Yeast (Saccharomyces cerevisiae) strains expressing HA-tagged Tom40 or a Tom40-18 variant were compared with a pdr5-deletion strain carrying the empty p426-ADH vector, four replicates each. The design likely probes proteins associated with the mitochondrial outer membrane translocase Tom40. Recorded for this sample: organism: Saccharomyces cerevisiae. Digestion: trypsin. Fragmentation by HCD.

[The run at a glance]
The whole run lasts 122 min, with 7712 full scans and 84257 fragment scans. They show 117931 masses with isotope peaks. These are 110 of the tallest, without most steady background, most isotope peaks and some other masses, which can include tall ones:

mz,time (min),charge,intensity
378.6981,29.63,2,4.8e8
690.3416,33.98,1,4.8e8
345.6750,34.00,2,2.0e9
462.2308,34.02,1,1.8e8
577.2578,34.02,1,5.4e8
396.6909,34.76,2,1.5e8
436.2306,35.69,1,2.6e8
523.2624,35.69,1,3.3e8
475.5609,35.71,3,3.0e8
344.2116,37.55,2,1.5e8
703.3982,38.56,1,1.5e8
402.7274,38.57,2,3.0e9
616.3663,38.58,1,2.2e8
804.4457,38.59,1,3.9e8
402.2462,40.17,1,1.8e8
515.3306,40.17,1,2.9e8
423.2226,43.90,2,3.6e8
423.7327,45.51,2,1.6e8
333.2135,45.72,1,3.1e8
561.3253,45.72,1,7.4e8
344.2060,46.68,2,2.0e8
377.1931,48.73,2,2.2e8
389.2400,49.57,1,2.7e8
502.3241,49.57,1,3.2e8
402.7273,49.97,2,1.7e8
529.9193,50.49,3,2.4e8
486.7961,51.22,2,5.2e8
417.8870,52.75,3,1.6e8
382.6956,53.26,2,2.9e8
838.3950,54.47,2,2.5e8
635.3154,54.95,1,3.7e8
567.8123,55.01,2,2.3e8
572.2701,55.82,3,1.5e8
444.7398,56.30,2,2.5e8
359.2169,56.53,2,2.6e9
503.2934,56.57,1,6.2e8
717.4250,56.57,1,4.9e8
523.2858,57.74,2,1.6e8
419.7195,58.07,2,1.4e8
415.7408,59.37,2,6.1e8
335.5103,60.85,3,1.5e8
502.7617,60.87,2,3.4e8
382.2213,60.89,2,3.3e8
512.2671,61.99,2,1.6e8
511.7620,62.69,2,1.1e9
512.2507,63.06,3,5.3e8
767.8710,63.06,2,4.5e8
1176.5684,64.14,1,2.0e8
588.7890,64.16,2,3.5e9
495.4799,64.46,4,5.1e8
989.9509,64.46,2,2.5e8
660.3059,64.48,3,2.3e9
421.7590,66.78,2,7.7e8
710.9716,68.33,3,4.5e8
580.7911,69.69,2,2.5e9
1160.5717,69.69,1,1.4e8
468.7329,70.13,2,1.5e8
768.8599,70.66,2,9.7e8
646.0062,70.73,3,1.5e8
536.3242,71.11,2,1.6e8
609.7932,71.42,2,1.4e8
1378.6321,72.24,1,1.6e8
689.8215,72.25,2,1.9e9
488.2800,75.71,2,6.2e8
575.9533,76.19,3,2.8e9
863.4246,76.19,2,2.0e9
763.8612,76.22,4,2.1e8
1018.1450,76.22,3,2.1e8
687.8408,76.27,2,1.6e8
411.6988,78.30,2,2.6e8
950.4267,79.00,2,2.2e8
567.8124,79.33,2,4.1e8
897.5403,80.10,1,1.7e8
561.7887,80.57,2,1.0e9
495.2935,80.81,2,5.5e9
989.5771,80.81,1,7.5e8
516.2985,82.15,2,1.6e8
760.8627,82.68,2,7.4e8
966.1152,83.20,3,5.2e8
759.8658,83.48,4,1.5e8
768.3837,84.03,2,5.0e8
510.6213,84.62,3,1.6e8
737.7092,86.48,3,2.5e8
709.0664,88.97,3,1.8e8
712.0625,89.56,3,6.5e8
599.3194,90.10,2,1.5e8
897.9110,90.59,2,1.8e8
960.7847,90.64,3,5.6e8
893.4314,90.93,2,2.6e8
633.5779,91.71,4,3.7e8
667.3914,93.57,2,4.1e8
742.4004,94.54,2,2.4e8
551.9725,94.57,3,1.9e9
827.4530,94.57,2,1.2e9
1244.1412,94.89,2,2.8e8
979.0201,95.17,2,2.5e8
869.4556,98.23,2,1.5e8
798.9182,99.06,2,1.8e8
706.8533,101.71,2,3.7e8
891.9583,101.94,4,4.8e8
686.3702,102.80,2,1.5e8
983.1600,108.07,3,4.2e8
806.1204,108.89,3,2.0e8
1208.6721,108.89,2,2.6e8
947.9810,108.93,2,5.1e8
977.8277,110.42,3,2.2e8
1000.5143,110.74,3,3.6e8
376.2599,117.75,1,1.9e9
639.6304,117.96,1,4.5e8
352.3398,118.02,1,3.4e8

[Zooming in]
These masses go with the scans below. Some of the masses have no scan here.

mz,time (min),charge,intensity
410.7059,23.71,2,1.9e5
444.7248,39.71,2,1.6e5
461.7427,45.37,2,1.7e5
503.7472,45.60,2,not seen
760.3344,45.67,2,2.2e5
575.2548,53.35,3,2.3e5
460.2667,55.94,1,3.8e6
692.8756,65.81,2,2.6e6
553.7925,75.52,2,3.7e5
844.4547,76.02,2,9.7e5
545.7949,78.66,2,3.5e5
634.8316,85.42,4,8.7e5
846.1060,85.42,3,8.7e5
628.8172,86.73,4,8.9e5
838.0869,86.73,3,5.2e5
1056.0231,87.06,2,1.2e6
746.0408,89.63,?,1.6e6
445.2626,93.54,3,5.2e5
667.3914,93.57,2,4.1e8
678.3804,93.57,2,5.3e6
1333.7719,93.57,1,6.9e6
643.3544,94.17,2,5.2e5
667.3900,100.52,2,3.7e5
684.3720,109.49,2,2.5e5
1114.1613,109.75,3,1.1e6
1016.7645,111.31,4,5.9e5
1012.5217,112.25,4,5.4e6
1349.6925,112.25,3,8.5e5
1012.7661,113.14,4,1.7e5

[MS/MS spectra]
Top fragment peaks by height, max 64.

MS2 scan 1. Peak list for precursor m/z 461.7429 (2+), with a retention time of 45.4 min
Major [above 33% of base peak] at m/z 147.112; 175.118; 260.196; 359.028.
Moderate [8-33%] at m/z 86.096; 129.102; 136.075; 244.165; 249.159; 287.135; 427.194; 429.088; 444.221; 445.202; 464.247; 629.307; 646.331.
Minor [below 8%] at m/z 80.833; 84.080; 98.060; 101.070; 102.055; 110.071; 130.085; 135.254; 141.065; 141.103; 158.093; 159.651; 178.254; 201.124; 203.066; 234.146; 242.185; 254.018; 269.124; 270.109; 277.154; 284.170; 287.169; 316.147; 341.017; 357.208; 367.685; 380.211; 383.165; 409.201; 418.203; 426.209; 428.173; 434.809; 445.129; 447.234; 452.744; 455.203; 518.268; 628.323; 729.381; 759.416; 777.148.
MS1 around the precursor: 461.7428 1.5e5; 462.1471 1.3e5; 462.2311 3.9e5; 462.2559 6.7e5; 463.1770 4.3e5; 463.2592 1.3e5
Marked peaks:
m/z 147.112: y1
m/z 284.170: y2
m/z 447.234: y3
m/z 518.268: y4
m/z 646.331: y5
m/z 759.416: y6
m/z 380.211: y6 2+
m/z 277.154: b2
m/z 129.102: y1-H2O
m/z 130.085: y1-NH3
m/z 629.307: y5-NH3
m/z 249.159: a2
m/z 452.744: precursor-H2O 2+
m/z 84.080: imm. K-NH3
m/z 86.096: imm. L/I
m/z 101.070: imm. Q
m/z 110.071: imm. H
m/z 136.075: imm. Y
Leading candidate: YIQAYHK [very high, 99%]

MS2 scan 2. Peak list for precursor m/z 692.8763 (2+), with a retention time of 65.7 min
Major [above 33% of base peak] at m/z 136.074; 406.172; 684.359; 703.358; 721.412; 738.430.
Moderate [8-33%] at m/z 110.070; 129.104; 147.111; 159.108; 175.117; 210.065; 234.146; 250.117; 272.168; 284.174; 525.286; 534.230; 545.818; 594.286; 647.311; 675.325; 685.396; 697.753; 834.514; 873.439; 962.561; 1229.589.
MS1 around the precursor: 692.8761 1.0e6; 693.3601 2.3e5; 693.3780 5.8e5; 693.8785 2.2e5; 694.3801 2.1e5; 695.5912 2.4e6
Marked peaks:
m/z 175.117: y1
m/z 272.168: y2
m/z 738.430: y6
m/z 406.172: b3
m/z 534.230: b4
m/z 647.311: b5
m/z 525.286: y4-NH3
m/z 721.412: y6-NH3
m/z 962.561: y8-NH3
m/z 545.818: y9-NH3 2+
m/z 250.117: a2
m/z 684.359: precursor-NH3 2+
m/z 136.074: imm. Y
Leading candidate: NYQQLPVNRPR [very high, 99%]

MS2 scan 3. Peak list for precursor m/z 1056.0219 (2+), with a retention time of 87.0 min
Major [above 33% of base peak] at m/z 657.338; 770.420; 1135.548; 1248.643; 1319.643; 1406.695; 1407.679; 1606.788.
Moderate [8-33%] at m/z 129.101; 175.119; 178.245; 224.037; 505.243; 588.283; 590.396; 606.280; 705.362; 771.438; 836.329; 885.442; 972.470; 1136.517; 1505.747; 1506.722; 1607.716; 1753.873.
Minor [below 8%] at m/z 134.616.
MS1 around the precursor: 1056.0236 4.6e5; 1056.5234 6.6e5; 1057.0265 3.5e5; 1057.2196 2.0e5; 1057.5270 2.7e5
Marked peaks:
m/z 175.119: y1
m/z 657.338: y5
m/z 770.420: y6
m/z 885.442: y7
m/z 972.470: y8
m/z 1135.548: y9
m/z 1248.643: y10
m/z 1319.643: y11
m/z 1406.695: y12
m/z 1505.747: y13
m/z 1606.788: y14
m/z 1753.873: y15
m/z 505.243: b4
m/z 606.280: b5
m/z 705.362: b6
m/z 588.283: b5-H2O
Leading candidate: NDKFTVSAIYSDLPQQER [very high, 99%]

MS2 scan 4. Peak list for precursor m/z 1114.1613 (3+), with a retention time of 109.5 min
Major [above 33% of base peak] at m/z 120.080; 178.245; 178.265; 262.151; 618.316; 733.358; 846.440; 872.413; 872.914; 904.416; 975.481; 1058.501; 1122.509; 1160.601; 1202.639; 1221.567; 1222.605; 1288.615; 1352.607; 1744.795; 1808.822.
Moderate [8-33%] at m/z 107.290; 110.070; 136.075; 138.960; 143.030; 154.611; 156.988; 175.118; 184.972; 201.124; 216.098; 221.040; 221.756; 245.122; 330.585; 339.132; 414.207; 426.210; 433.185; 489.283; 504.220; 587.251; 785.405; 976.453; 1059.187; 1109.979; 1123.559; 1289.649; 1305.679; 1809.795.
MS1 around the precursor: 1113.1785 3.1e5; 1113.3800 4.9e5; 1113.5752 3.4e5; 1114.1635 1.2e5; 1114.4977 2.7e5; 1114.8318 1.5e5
Marked peaks:
m/z 175.118: y1
m/z 489.283: y4
m/z 618.316: y5
m/z 733.358: y6
m/z 846.440: y7
m/z 975.481: y8
m/z 1122.509: y9
m/z 1221.567: y10
m/z 1352.607: y11
m/z 904.416: y16 2+
m/z 1288.615: y11-CH4SO
m/z 872.413: y16-CH4SO 2+
m/z 433.185: b3-H2O
m/z 587.251: internal PN(deam)GSVM
m/z 120.080: imm. F
m/z 136.075: imm. Y
m/z 872.914: y16-CH4SO 2+ M+1
Leading candidate: WTYEEFESFTNVPN(deam)GSVMVM(ox)ELDESINR [high, 90%]

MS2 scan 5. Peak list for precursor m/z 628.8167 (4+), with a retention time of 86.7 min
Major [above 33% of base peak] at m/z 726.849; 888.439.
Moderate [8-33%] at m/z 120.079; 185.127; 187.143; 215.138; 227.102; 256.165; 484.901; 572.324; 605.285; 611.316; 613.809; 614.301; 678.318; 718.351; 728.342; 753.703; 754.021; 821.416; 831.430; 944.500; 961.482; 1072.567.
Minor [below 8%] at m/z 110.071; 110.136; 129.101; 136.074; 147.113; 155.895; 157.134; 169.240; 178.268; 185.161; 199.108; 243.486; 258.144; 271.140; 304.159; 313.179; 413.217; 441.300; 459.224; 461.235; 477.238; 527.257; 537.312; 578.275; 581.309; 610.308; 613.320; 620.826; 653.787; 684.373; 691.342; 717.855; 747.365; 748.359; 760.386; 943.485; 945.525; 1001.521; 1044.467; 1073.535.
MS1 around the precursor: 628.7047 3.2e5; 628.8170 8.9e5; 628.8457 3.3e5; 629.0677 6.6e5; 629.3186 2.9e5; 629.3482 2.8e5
Marked peaks:
m/z 147.113: y1
m/z 413.217: y3
m/z 613.320: y5
m/z 684.373: y6
m/z 821.416: y7
m/z 578.275: y10 2+
m/z 613.809: y11 2+
m/z 678.318: y12 2+
m/z 726.849: y13 2+
m/z 484.901: y13 3+
m/z 215.138: b2
m/z 477.238: b4
m/z 961.482: b9
m/z 129.101: y1-H2O
m/z 258.144: y2-H2O
m/z 605.285: y11-NH3 2+
m/z 717.855: y13-H2O 2+
m/z 459.224: b4-H2O
m/z 943.485: b9-H2O
m/z 187.143: a2
m/z 199.108: internal PE-CO
m/z 227.102: internal PE
m/z 271.140: internal VNG
m/z 110.071: imm. H
m/z 120.079: imm. F
m/z 136.074: imm. Y
m/z 718.351: y13-H2O 2+ M+1
Leading candidate: TLFDITVNGVPEAGNYHASIHEK [very high, 99%]

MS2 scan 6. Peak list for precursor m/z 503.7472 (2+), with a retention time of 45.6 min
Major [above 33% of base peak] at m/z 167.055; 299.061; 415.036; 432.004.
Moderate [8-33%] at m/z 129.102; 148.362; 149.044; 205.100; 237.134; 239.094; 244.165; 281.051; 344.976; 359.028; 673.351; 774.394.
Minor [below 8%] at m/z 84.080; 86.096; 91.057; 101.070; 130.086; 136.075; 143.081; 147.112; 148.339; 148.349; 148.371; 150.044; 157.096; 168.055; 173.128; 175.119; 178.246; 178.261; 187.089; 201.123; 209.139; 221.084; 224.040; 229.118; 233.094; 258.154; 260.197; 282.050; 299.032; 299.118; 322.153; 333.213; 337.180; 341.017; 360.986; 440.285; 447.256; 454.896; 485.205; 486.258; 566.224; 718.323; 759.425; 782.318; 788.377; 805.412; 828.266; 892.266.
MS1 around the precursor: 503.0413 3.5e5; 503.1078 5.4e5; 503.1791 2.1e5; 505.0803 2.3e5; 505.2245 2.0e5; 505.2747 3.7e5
Marked peaks:
m/z 147.112: y1
m/z 447.256: y4
m/z 673.351: y6
m/z 337.180: y6 2+
m/z 774.394: y7
m/z 233.094: b2
m/z 129.102: y1-H2O
m/z 130.086: y1-NH3
m/z 205.100: a2
m/z 84.080: imm. K-NH3
m/z 101.070: imm. Q
Leading candidate: TMTPEQATK [low, 50%]

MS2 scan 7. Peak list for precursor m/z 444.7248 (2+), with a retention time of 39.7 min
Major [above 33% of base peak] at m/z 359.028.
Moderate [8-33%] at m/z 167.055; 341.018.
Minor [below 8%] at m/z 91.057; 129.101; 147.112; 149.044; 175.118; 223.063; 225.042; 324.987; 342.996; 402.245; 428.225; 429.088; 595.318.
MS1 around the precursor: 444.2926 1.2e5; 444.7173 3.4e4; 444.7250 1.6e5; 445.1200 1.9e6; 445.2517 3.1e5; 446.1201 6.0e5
Marked peaks:
m/z 147.112: y1
m/z 129.101: y1-H2O
Leading candidate: DGNVEVQK [low, 60%]

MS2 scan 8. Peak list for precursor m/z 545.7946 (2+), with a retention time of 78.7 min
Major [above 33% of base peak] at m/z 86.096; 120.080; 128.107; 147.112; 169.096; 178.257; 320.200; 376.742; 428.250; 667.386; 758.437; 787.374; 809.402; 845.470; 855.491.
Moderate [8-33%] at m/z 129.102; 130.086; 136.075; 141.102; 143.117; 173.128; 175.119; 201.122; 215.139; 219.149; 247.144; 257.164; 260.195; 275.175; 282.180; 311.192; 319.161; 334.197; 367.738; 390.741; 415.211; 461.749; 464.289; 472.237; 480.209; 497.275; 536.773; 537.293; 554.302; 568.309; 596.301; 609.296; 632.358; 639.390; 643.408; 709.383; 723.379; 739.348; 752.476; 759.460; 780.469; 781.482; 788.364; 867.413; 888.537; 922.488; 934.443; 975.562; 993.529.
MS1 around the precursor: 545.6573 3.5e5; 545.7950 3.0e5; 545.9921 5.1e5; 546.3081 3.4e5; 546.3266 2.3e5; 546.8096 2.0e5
Marked peaks:
m/z 147.112: y1
m/z 415.211: y3
m/z 472.237: y4
m/z 609.296: y5
m/z 809.402: y7
m/z 922.488: y8
m/z 461.749: y8 2+
m/z 993.529: y9
m/z 497.275: y9 2+
m/z 169.096: b2
m/z 282.180: b3
m/z 129.102: y1-H2O
m/z 130.086: y1-NH3
m/z 464.289: b5-H2O
m/z 141.102: a2
m/z 86.096: imm. L/I
Leading candidate: PAITVHGHMK [very high, 99%]

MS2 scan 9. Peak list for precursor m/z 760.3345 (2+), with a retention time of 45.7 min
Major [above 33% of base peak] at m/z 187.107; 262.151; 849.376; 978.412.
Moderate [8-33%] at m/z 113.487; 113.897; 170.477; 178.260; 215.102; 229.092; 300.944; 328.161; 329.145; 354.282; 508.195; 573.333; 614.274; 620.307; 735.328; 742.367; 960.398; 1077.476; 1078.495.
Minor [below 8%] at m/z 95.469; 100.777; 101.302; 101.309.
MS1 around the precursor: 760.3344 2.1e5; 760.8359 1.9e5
Marked peaks:
m/z 620.307: y6
m/z 735.328: y7
m/z 849.376: y8
m/z 978.412: y9
m/z 1077.476: y10
m/z 215.102: b2
m/z 329.145: b3
m/z 960.398: y9-H2O
m/z 187.107: a2
m/z 229.092: internal NN
m/z 328.161: internal VNN
Leading candidate: DVNNVENDTNSGNK [very high, 99%]

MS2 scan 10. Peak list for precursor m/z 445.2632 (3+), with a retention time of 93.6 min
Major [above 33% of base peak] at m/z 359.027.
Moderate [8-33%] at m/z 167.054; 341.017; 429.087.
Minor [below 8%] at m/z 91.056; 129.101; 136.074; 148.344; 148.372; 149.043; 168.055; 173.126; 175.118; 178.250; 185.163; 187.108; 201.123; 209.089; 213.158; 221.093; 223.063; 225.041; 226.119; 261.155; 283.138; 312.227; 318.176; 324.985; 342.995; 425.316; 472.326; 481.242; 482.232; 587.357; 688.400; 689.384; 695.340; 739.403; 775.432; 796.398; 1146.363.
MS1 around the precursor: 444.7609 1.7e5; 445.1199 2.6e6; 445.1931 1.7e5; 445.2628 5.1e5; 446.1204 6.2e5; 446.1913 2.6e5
Marked peaks:
m/z 261.155: y2
m/z 318.176: y3
m/z 481.242: y4
m/z 695.340: y6
m/z 796.398: y7
m/z 213.158: b2
m/z 312.227: b3
m/z 425.316: b4
m/z 129.101: y1-H2O
m/z 185.163: a2
m/z 136.074: imm. Y
Leading candidate: VIVILTDVYGNK [very high, 99%]

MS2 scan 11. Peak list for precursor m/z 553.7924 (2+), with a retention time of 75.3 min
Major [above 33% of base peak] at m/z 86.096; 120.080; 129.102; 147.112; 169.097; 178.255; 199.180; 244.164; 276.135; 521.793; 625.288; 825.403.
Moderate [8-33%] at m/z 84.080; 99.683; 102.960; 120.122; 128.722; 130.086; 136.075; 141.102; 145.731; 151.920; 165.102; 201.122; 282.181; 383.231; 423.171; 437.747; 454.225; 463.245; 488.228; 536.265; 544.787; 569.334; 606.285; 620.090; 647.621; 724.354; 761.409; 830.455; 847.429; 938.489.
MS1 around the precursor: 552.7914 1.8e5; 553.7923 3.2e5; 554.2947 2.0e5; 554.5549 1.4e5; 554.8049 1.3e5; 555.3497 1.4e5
Against scan 8, the neutral mass is about 16.00 Da heavier. The peaks in common include that scan's b2, b3 and y1. Moved by the same mass: scan 8's y4 to 488.228, y5 to 625.288, y7 to 825.403, y8 to 938.489.
Marked peaks:
m/z 147.112: y1
m/z 488.228: y4
m/z 625.288: y5
m/z 724.354: y6
m/z 825.403: y7
m/z 938.489: y8
m/z 169.097: b2
m/z 282.181: b3
m/z 383.231: b4
m/z 129.102: y1-H2O
m/z 130.086: y1-NH3
m/z 276.135: y2-H2O
m/z 761.409: y7-CH4SO
m/z 141.102: a2
m/z 521.793: precursor-CH4SO 2+
m/z 544.787: precursor-H2O 2+
m/z 84.080: imm. K-NH3
m/z 86.096: imm. L/I
Leading candidate: PAITVHGHM(ox)K [very high, 99%]

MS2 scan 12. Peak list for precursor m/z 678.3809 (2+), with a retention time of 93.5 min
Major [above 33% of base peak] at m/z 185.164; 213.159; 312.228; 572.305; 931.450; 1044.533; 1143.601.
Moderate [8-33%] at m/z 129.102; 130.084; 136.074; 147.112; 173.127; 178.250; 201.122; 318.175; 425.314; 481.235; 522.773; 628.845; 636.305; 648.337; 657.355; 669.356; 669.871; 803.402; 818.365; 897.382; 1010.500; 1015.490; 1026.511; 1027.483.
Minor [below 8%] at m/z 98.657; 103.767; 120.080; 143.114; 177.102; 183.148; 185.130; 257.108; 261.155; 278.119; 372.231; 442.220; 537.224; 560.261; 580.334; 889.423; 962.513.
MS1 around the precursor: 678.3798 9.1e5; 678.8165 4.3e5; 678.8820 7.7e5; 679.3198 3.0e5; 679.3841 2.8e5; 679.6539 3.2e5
Compared with scan 10, this peptide measures about 21.98 Da heavier. Shared peaks include scan 10's b2, b3, b4, y2, y3 and y4. Moved by the same mass: that scan's y7 to 818.365.
Marked peaks:
m/z 147.112: y1
m/z 261.155: y2
m/z 318.175: y3
m/z 481.235: y4
m/z 818.365: y7
m/z 931.450: y8
m/z 1044.533: y9
m/z 522.773: y9 2+
m/z 1143.601: y10
m/z 572.305: y10 2+
m/z 628.845: y11 2+
m/z 213.159: b2
m/z 312.228: b3
m/z 425.314: b4
m/z 129.102: y1-H2O
m/z 130.084: y1-NH3
m/z 185.164: a2
m/z 669.871: precursor-NH3 2+
m/z 136.074: imm. Y
Leading candidate: VIVILTDVYGNK, carrying a sodium ion in place of a proton (+21.982 Da) at an undetermined site [high, 90%]

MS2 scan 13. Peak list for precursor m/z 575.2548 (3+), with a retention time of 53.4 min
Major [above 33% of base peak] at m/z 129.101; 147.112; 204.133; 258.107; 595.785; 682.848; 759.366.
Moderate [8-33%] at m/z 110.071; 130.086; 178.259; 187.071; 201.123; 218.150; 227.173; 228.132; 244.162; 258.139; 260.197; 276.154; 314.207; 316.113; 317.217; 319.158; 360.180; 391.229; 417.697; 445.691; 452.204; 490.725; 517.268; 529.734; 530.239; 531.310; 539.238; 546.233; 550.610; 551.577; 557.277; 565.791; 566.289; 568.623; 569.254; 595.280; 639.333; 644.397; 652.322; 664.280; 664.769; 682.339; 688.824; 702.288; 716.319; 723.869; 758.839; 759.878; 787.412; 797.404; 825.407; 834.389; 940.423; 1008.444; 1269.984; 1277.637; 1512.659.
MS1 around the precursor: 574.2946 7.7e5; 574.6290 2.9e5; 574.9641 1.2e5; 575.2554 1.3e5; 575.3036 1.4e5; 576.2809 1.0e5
Marked peaks:
m/z 147.112: y1
m/z 569.254: y5
m/z 716.319: y6
m/z 445.691: y7 2+
m/z 551.577: y13 3+
m/z 360.180: b6 2+
m/z 834.389: b7
m/z 417.697: b7 2+
m/z 1008.444: b8
m/z 664.280: b11 2+
m/z 129.101: y1-H2O
m/z 130.086: y1-NH3
m/z 110.071: imm. H
Leading candidate: AHRPEQDC[+71.0371]FGDSYK [high, 90%]

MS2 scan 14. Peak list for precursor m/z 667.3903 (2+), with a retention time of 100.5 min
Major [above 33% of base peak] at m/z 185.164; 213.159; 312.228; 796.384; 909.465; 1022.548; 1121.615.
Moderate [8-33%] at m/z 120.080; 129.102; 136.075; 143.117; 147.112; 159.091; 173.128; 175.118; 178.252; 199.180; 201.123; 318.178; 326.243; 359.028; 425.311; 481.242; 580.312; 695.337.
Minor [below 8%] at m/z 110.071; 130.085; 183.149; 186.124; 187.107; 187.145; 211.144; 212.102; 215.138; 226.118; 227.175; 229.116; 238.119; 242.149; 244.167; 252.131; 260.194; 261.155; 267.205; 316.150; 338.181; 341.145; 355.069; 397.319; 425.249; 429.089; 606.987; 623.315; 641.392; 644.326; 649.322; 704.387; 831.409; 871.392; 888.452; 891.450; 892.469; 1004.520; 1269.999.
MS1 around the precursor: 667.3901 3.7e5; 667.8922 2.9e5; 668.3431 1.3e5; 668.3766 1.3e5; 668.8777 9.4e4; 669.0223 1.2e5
The same neutral mass as scan 10, at another charge, but 7 min later. Recurring here: scan 10's b2, b3, b4, y2, y3, y4, y6 and y7.
Marked peaks:
m/z 147.112: y1
m/z 261.155: y2
m/z 318.178: y3
m/z 481.242: y4
m/z 580.312: y5
m/z 695.337: y6
m/z 796.384: y7
m/z 909.465: y8
m/z 1022.548: y9
m/z 1121.615: y10
m/z 213.159: b2
m/z 312.228: b3
m/z 425.311: b4
m/z 129.102: y1-H2O
m/z 130.085: y1-NH3
m/z 891.450: y8-H2O
m/z 185.164: a2
m/z 397.319: a4
m/z 187.145: internal LT-CO
m/z 199.180: internal IL-CO
m/z 215.138: internal LT
m/z 227.175: internal IL
m/z 316.150: internal TDV
m/z 326.243: internal IVI
m/z 136.075: imm. Y
Leading candidate: VIVILTDVYGNK [very high, 99%]

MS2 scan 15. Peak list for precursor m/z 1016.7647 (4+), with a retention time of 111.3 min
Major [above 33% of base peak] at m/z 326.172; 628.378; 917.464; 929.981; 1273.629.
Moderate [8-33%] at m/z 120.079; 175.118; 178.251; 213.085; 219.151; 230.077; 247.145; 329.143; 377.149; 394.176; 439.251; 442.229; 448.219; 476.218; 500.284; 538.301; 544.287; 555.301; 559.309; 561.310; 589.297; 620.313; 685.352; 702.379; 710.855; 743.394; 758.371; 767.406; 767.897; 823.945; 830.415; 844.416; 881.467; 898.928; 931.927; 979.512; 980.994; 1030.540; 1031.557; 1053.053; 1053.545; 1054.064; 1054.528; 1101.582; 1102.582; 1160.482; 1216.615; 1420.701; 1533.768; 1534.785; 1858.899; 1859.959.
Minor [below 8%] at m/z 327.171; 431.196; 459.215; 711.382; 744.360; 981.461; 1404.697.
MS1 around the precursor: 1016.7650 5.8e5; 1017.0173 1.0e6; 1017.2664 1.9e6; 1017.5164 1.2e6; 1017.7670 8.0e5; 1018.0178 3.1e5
Marked peaks:
m/z 175.118: y1
m/z 500.284: y4
m/z 628.378: y5
m/z 743.394: y6
m/z 917.464: y8
m/z 1030.540: y9
m/z 1101.582: y10
m/z 1216.615: y11
m/z 1273.629: y12
m/z 1420.701: y13
m/z 710.855: y13 2+
m/z 1533.768: y14
m/z 767.406: y14 2+
m/z 823.945: y15 2+
m/z 881.467: y16 2+
m/z 929.981: y17 2+
m/z 620.313: y17 3+
m/z 979.512: y18 2+
m/z 1053.053: y19 2+
m/z 1102.582: y20 2+
m/z 377.149: b3
m/z 476.218: b4
m/z 589.297: b5
m/z 702.379: b6
m/z 685.352: b6-NH3
m/z 1404.697: b13-H2O
m/z 448.219: a4
m/z 213.085: internal PD
m/z 219.151: internal VF-CO
m/z 230.077: internal N(deam)N
m/z 247.145: internal VF
m/z 326.172: internal PDI
m/z 329.143: internal N(deam)NV
m/z 394.176: internal M(ox)VF
m/z 439.251: internal PDIL
m/z 442.229: internal N(deam)NVL
m/z 120.079: imm. F
Leading candidate: FN(deam)NVLLTADKFASAGYM(ox)VFVPDILFGDAISSDKPIDR [low, 55%] / FNN(deam)VLLTADKFASAGYM(ox)VFVPDILFGDAISSDKPIDR [low, 45%]
The peaks do not settle the modification site.

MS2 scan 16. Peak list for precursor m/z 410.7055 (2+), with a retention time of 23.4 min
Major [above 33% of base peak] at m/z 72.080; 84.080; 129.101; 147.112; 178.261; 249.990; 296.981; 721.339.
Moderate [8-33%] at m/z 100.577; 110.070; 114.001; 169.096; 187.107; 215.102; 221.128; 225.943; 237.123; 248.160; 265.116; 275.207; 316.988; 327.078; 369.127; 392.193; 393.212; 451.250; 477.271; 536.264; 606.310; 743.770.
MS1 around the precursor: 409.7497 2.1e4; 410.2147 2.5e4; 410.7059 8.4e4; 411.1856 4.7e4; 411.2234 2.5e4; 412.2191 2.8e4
Marked peaks:
m/z 147.112: y1
m/z 275.207: y2
m/z 477.271: y4
m/z 606.310: y5
m/z 721.339: y6
m/z 215.102: b2
m/z 129.101: y1-H2O
m/z 187.107: a2
m/z 72.080: imm. V
m/z 84.080: imm. K-NH3
Leading candidate: VDESDKK [very high, 99%]

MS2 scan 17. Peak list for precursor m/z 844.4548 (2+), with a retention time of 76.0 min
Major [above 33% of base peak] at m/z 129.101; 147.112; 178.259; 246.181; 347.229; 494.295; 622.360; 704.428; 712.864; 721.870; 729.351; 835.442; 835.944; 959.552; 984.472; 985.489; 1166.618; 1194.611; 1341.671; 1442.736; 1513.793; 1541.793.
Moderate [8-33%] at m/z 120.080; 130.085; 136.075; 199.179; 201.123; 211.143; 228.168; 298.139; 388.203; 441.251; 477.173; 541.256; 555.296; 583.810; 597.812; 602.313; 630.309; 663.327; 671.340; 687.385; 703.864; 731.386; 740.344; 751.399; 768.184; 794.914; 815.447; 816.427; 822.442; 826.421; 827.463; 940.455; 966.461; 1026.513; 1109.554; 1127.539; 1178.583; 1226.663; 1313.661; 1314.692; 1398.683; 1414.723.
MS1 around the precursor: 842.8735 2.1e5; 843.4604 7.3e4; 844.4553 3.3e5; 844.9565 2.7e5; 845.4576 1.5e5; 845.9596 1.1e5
Marked peaks:
m/z 147.112: y1
m/z 246.181: y2
m/z 347.229: y3
m/z 494.295: y4
m/z 704.428: y6
m/z 959.552: y9
m/z 622.360: y11 2+
m/z 751.399: y13 2+
m/z 794.914: y14 2+
m/z 729.351: b6
m/z 984.472: b9
m/z 1194.611: b11
m/z 597.812: b11 2+
m/z 1341.671: b12
m/z 671.340: b12 2+
m/z 1442.736: b13
m/z 721.870: b13 2+
m/z 1541.793: b14
m/z 129.101: y1-H2O
m/z 130.085: y1-NH3
m/z 228.168: y2-H2O
m/z 298.139: b3-H2O
m/z 966.461: b9-H2O
m/z 712.864: b13-H2O 2+
m/z 1166.618: a11
m/z 1414.723: a13
m/z 1513.793: a14
m/z 835.442: precursor-H2O 2+
m/z 835.944: precursor-NH3 2+
m/z 201.123: internal TV
m/z 211.143: internal PL
m/z 120.080: imm. F
Leading candidate: VSEEQRPGTPLFTVK [very high, 99%]

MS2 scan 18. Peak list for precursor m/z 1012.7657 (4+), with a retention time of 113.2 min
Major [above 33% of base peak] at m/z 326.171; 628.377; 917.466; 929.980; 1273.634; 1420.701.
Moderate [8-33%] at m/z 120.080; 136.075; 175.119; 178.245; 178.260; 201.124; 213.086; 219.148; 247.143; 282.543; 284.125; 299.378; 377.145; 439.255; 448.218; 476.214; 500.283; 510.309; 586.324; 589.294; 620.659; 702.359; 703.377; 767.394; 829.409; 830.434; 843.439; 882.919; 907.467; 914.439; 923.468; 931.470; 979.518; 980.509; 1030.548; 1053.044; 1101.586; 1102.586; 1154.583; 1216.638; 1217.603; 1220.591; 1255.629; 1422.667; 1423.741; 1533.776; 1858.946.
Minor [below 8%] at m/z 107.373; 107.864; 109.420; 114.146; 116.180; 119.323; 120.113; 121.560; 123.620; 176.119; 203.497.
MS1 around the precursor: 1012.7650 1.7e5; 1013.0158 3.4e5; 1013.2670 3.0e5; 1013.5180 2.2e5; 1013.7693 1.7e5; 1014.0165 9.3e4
Marked peaks:
m/z 175.119: y1
m/z 500.283: y4
m/z 628.377: y5
m/z 830.434: y7
m/z 917.466: y8
m/z 1030.548: y9
m/z 1101.586: y10
m/z 1273.634: y12
m/z 1420.701: y13
m/z 1533.776: y14
m/z 767.394: y14 2+
m/z 1858.946: y17
m/z 929.980: y17 2+
m/z 979.518: y18 2+
m/z 1053.044: y19 2+
m/z 702.359: y19 3+
m/z 1102.586: y20 2+
m/z 377.145: b3
m/z 476.214: b4
m/z 589.294: b5
m/z 1255.629: y12-H2O
m/z 914.439: b17-NH3 2+
m/z 448.218: a4
m/z 201.124: internal IS
m/z 213.086: internal PD
m/z 219.148: internal VF-CO
m/z 247.143: internal VF
m/z 326.171: internal PDI
m/z 439.255: internal PDIL
m/z 586.324: internal PDILF
m/z 120.080: imm. F
m/z 136.075: imm. Y
Leading candidate: FN(deam)NVLLTADKFASAGYMVFVPDILFGDAISSDKPIDR [low, 55%] / FNN(deam)VLLTADKFASAGYMVFVPDILFGDAISSDKPIDR [low, 45%]
The peaks do not settle the modification site.

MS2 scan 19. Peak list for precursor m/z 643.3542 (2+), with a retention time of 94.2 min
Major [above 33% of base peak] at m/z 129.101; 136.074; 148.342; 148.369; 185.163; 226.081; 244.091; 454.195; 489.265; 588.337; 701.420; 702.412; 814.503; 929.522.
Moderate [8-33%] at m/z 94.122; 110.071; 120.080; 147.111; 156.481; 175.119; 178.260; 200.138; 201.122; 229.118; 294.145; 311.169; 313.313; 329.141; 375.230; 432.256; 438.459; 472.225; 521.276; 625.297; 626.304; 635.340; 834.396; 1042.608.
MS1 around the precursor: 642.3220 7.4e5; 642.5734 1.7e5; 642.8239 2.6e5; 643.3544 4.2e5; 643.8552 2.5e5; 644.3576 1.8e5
Marked peaks:
m/z 147.111: y1
m/z 375.230: y3
m/z 489.265: y4
m/z 588.337: y5
m/z 701.420: y6
m/z 814.503: y7
m/z 929.522: y8
m/z 1042.608: y9
m/z 244.091: b2
m/z 129.101: y1-H2O
m/z 226.081: b2-H2O
m/z 454.195: b4-H2O
m/z 201.122: internal ID-CO
m/z 229.118: internal ID
Leading candidate: ENIDIIVNDLK [very high, 99%]

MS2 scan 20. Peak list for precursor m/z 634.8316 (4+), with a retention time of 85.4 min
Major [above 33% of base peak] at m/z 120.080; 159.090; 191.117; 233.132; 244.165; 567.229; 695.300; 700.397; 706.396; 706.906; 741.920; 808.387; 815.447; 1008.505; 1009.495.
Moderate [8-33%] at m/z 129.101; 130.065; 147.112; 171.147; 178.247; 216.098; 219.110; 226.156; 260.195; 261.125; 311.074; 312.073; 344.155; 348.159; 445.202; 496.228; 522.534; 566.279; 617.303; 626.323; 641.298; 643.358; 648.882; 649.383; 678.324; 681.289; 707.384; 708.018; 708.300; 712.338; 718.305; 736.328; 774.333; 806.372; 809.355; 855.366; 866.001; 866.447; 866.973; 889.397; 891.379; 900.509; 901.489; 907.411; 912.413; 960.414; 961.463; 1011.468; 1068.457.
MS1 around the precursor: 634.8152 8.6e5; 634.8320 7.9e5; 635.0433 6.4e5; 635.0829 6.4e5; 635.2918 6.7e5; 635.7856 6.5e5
Marked peaks:
m/z 147.112: y1
m/z 260.195: y2
m/z 244.165: y4 2+
m/z 648.882: y11 2+
m/z 706.396: y12 2+
m/z 741.920: y13 2+
m/z 815.447: y14 2+
m/z 226.156: b2
m/z 806.372: b7
m/z 907.411: b8
m/z 129.101: y1-H2O
m/z 889.397: b8-H2O
m/z 445.202: b8-H2O 2+
m/z 120.080: imm. F
m/z 649.383: y11 2+ M+1
Leading candidate: KPDYSSQTFADSLRPINENIIK [high, 90%]

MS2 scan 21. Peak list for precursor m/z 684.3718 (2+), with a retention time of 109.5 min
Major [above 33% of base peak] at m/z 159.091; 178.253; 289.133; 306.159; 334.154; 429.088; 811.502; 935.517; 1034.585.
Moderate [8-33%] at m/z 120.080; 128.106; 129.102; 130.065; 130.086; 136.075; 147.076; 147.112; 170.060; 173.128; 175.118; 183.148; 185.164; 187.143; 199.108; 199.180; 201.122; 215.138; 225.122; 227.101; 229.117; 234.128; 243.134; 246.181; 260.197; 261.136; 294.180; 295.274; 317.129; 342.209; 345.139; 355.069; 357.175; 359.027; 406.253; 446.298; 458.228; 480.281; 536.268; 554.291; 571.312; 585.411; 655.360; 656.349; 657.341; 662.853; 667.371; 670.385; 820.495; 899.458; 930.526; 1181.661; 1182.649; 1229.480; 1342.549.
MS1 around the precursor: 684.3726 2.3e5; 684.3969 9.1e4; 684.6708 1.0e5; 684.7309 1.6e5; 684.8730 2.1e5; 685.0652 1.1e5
Marked peaks:
m/z 147.112: y1
m/z 260.197: y2
m/z 446.298: y4
m/z 820.495: y7
m/z 935.517: y8
m/z 1034.585: y9
m/z 1181.661: y10
m/z 334.154: b2
m/z 129.102: y1-H2O
m/z 130.086: y1-NH3
m/z 306.159: a2
m/z 120.080: imm. F
m/z 159.091: imm. W
Leading candidate: WFVDNFISVLK [very high, 99%]

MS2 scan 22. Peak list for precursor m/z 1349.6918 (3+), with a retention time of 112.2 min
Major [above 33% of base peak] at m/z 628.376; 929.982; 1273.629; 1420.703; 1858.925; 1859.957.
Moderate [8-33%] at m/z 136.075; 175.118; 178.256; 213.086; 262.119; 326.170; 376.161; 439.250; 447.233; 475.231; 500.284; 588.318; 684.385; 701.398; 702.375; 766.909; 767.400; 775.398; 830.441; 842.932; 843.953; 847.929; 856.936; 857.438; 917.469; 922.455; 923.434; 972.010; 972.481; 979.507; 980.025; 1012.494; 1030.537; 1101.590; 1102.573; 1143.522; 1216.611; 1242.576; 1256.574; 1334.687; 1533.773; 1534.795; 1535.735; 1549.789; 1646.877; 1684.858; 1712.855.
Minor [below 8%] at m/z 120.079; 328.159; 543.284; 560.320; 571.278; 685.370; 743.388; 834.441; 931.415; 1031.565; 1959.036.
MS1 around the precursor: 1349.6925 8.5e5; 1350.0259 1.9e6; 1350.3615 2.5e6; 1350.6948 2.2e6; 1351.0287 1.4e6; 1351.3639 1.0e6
Marked peaks:
m/z 175.118: y1
m/z 500.284: y4
m/z 628.376: y5
m/z 830.441: y7
m/z 917.469: y8
m/z 1030.537: y9
m/z 1101.590: y10
m/z 1216.611: y11
m/z 1273.629: y12
m/z 1420.703: y13
m/z 1533.773: y14
m/z 767.400: y14 2+
m/z 1646.877: y15
m/z 1858.925: y17
m/z 929.982: y17 2+
m/z 979.507: y18 2+
m/z 1102.573: y20 2+
m/z 262.119: b2
m/z 376.161: b3
m/z 475.231: b4
m/z 588.318: b5
m/z 701.398: b6
m/z 1334.687: b12
m/z 1549.789: b15
m/z 775.398: b15 2+
m/z 1712.855: b16
m/z 856.936: b16 2+
m/z 922.455: b17 2+
m/z 571.278: b5-NH3
m/z 684.385: b6-NH3
m/z 702.375: b13-H2O 2+
m/z 847.929: b16-H2O 2+
m/z 447.233: a4
m/z 560.320: a5
m/z 1684.858: a16
m/z 213.086: internal PD
m/z 326.170: internal PDI
m/z 328.159: internal NNV
m/z 120.079: imm. F
m/z 136.075: imm. Y
m/z 857.438: b16 2+ M+1
Leading candidate: FNNVLLTADKFASAGYMVFVPDILFGDAISSDKPIDR [very high, 99%]

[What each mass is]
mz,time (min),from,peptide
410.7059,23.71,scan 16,VDESDKK
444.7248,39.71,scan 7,DGNVEVQK (uncertain)
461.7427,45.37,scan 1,YIQAYHK
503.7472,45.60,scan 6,TMTPEQATK (uncertain)
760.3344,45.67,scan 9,DVNNVENDTNSGNK
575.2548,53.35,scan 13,AHRPEQDC[+71.0371]FGDSYK
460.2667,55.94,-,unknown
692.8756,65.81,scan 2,NYQQLPVNRPR
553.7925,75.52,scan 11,PAITVHGHM(ox)K
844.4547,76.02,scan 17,VSEEQRPGTPLFTVK
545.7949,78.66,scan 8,PAITVHGHMK
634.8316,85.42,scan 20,KPDYSSQTFADSLRPINENIIK
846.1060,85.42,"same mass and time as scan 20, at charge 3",KPDYSSQTFADSLRPINENIIK
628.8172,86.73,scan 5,TLFDITVNGVPEAGNYHASIHEK
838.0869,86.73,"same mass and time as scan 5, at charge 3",TLFDITVNGVPEAGNYHASIHEK
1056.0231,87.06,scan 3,NDKFTVSAIYSDLPQQER
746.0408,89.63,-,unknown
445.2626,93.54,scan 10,VIVILTDVYGNK
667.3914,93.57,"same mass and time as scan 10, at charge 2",VIVILTDVYGNK
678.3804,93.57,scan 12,VIVILTDVYGNK with a sodium ion in place of a proton (+21.982 Da) (unlocalised)
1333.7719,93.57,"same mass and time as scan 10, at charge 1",VIVILTDVYGNK
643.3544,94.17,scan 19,ENIDIIVNDLK
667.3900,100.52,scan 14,VIVILTDVYGNK
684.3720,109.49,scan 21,WFVDNFISVLK
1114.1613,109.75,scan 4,WTYEEFESFTNVPN(deam)GSVMVM(ox)ELDESINR
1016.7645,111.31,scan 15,FN(deam)NVLLTADKFASAGYM(ox)VFVPDILFGDAISSDKPIDR (site uncertain)
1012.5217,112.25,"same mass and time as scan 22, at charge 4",FNNVLLTADKFASAGYMVFVPDILFGDAISSDKPIDR
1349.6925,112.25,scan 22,FNNVLLTADKFASAGYMVFVPDILFGDAISSDKPIDR
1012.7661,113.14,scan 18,FN(deam)NVLLTADKFASAGYMVFVPDILFGDAISSDKPIDR (site uncertain)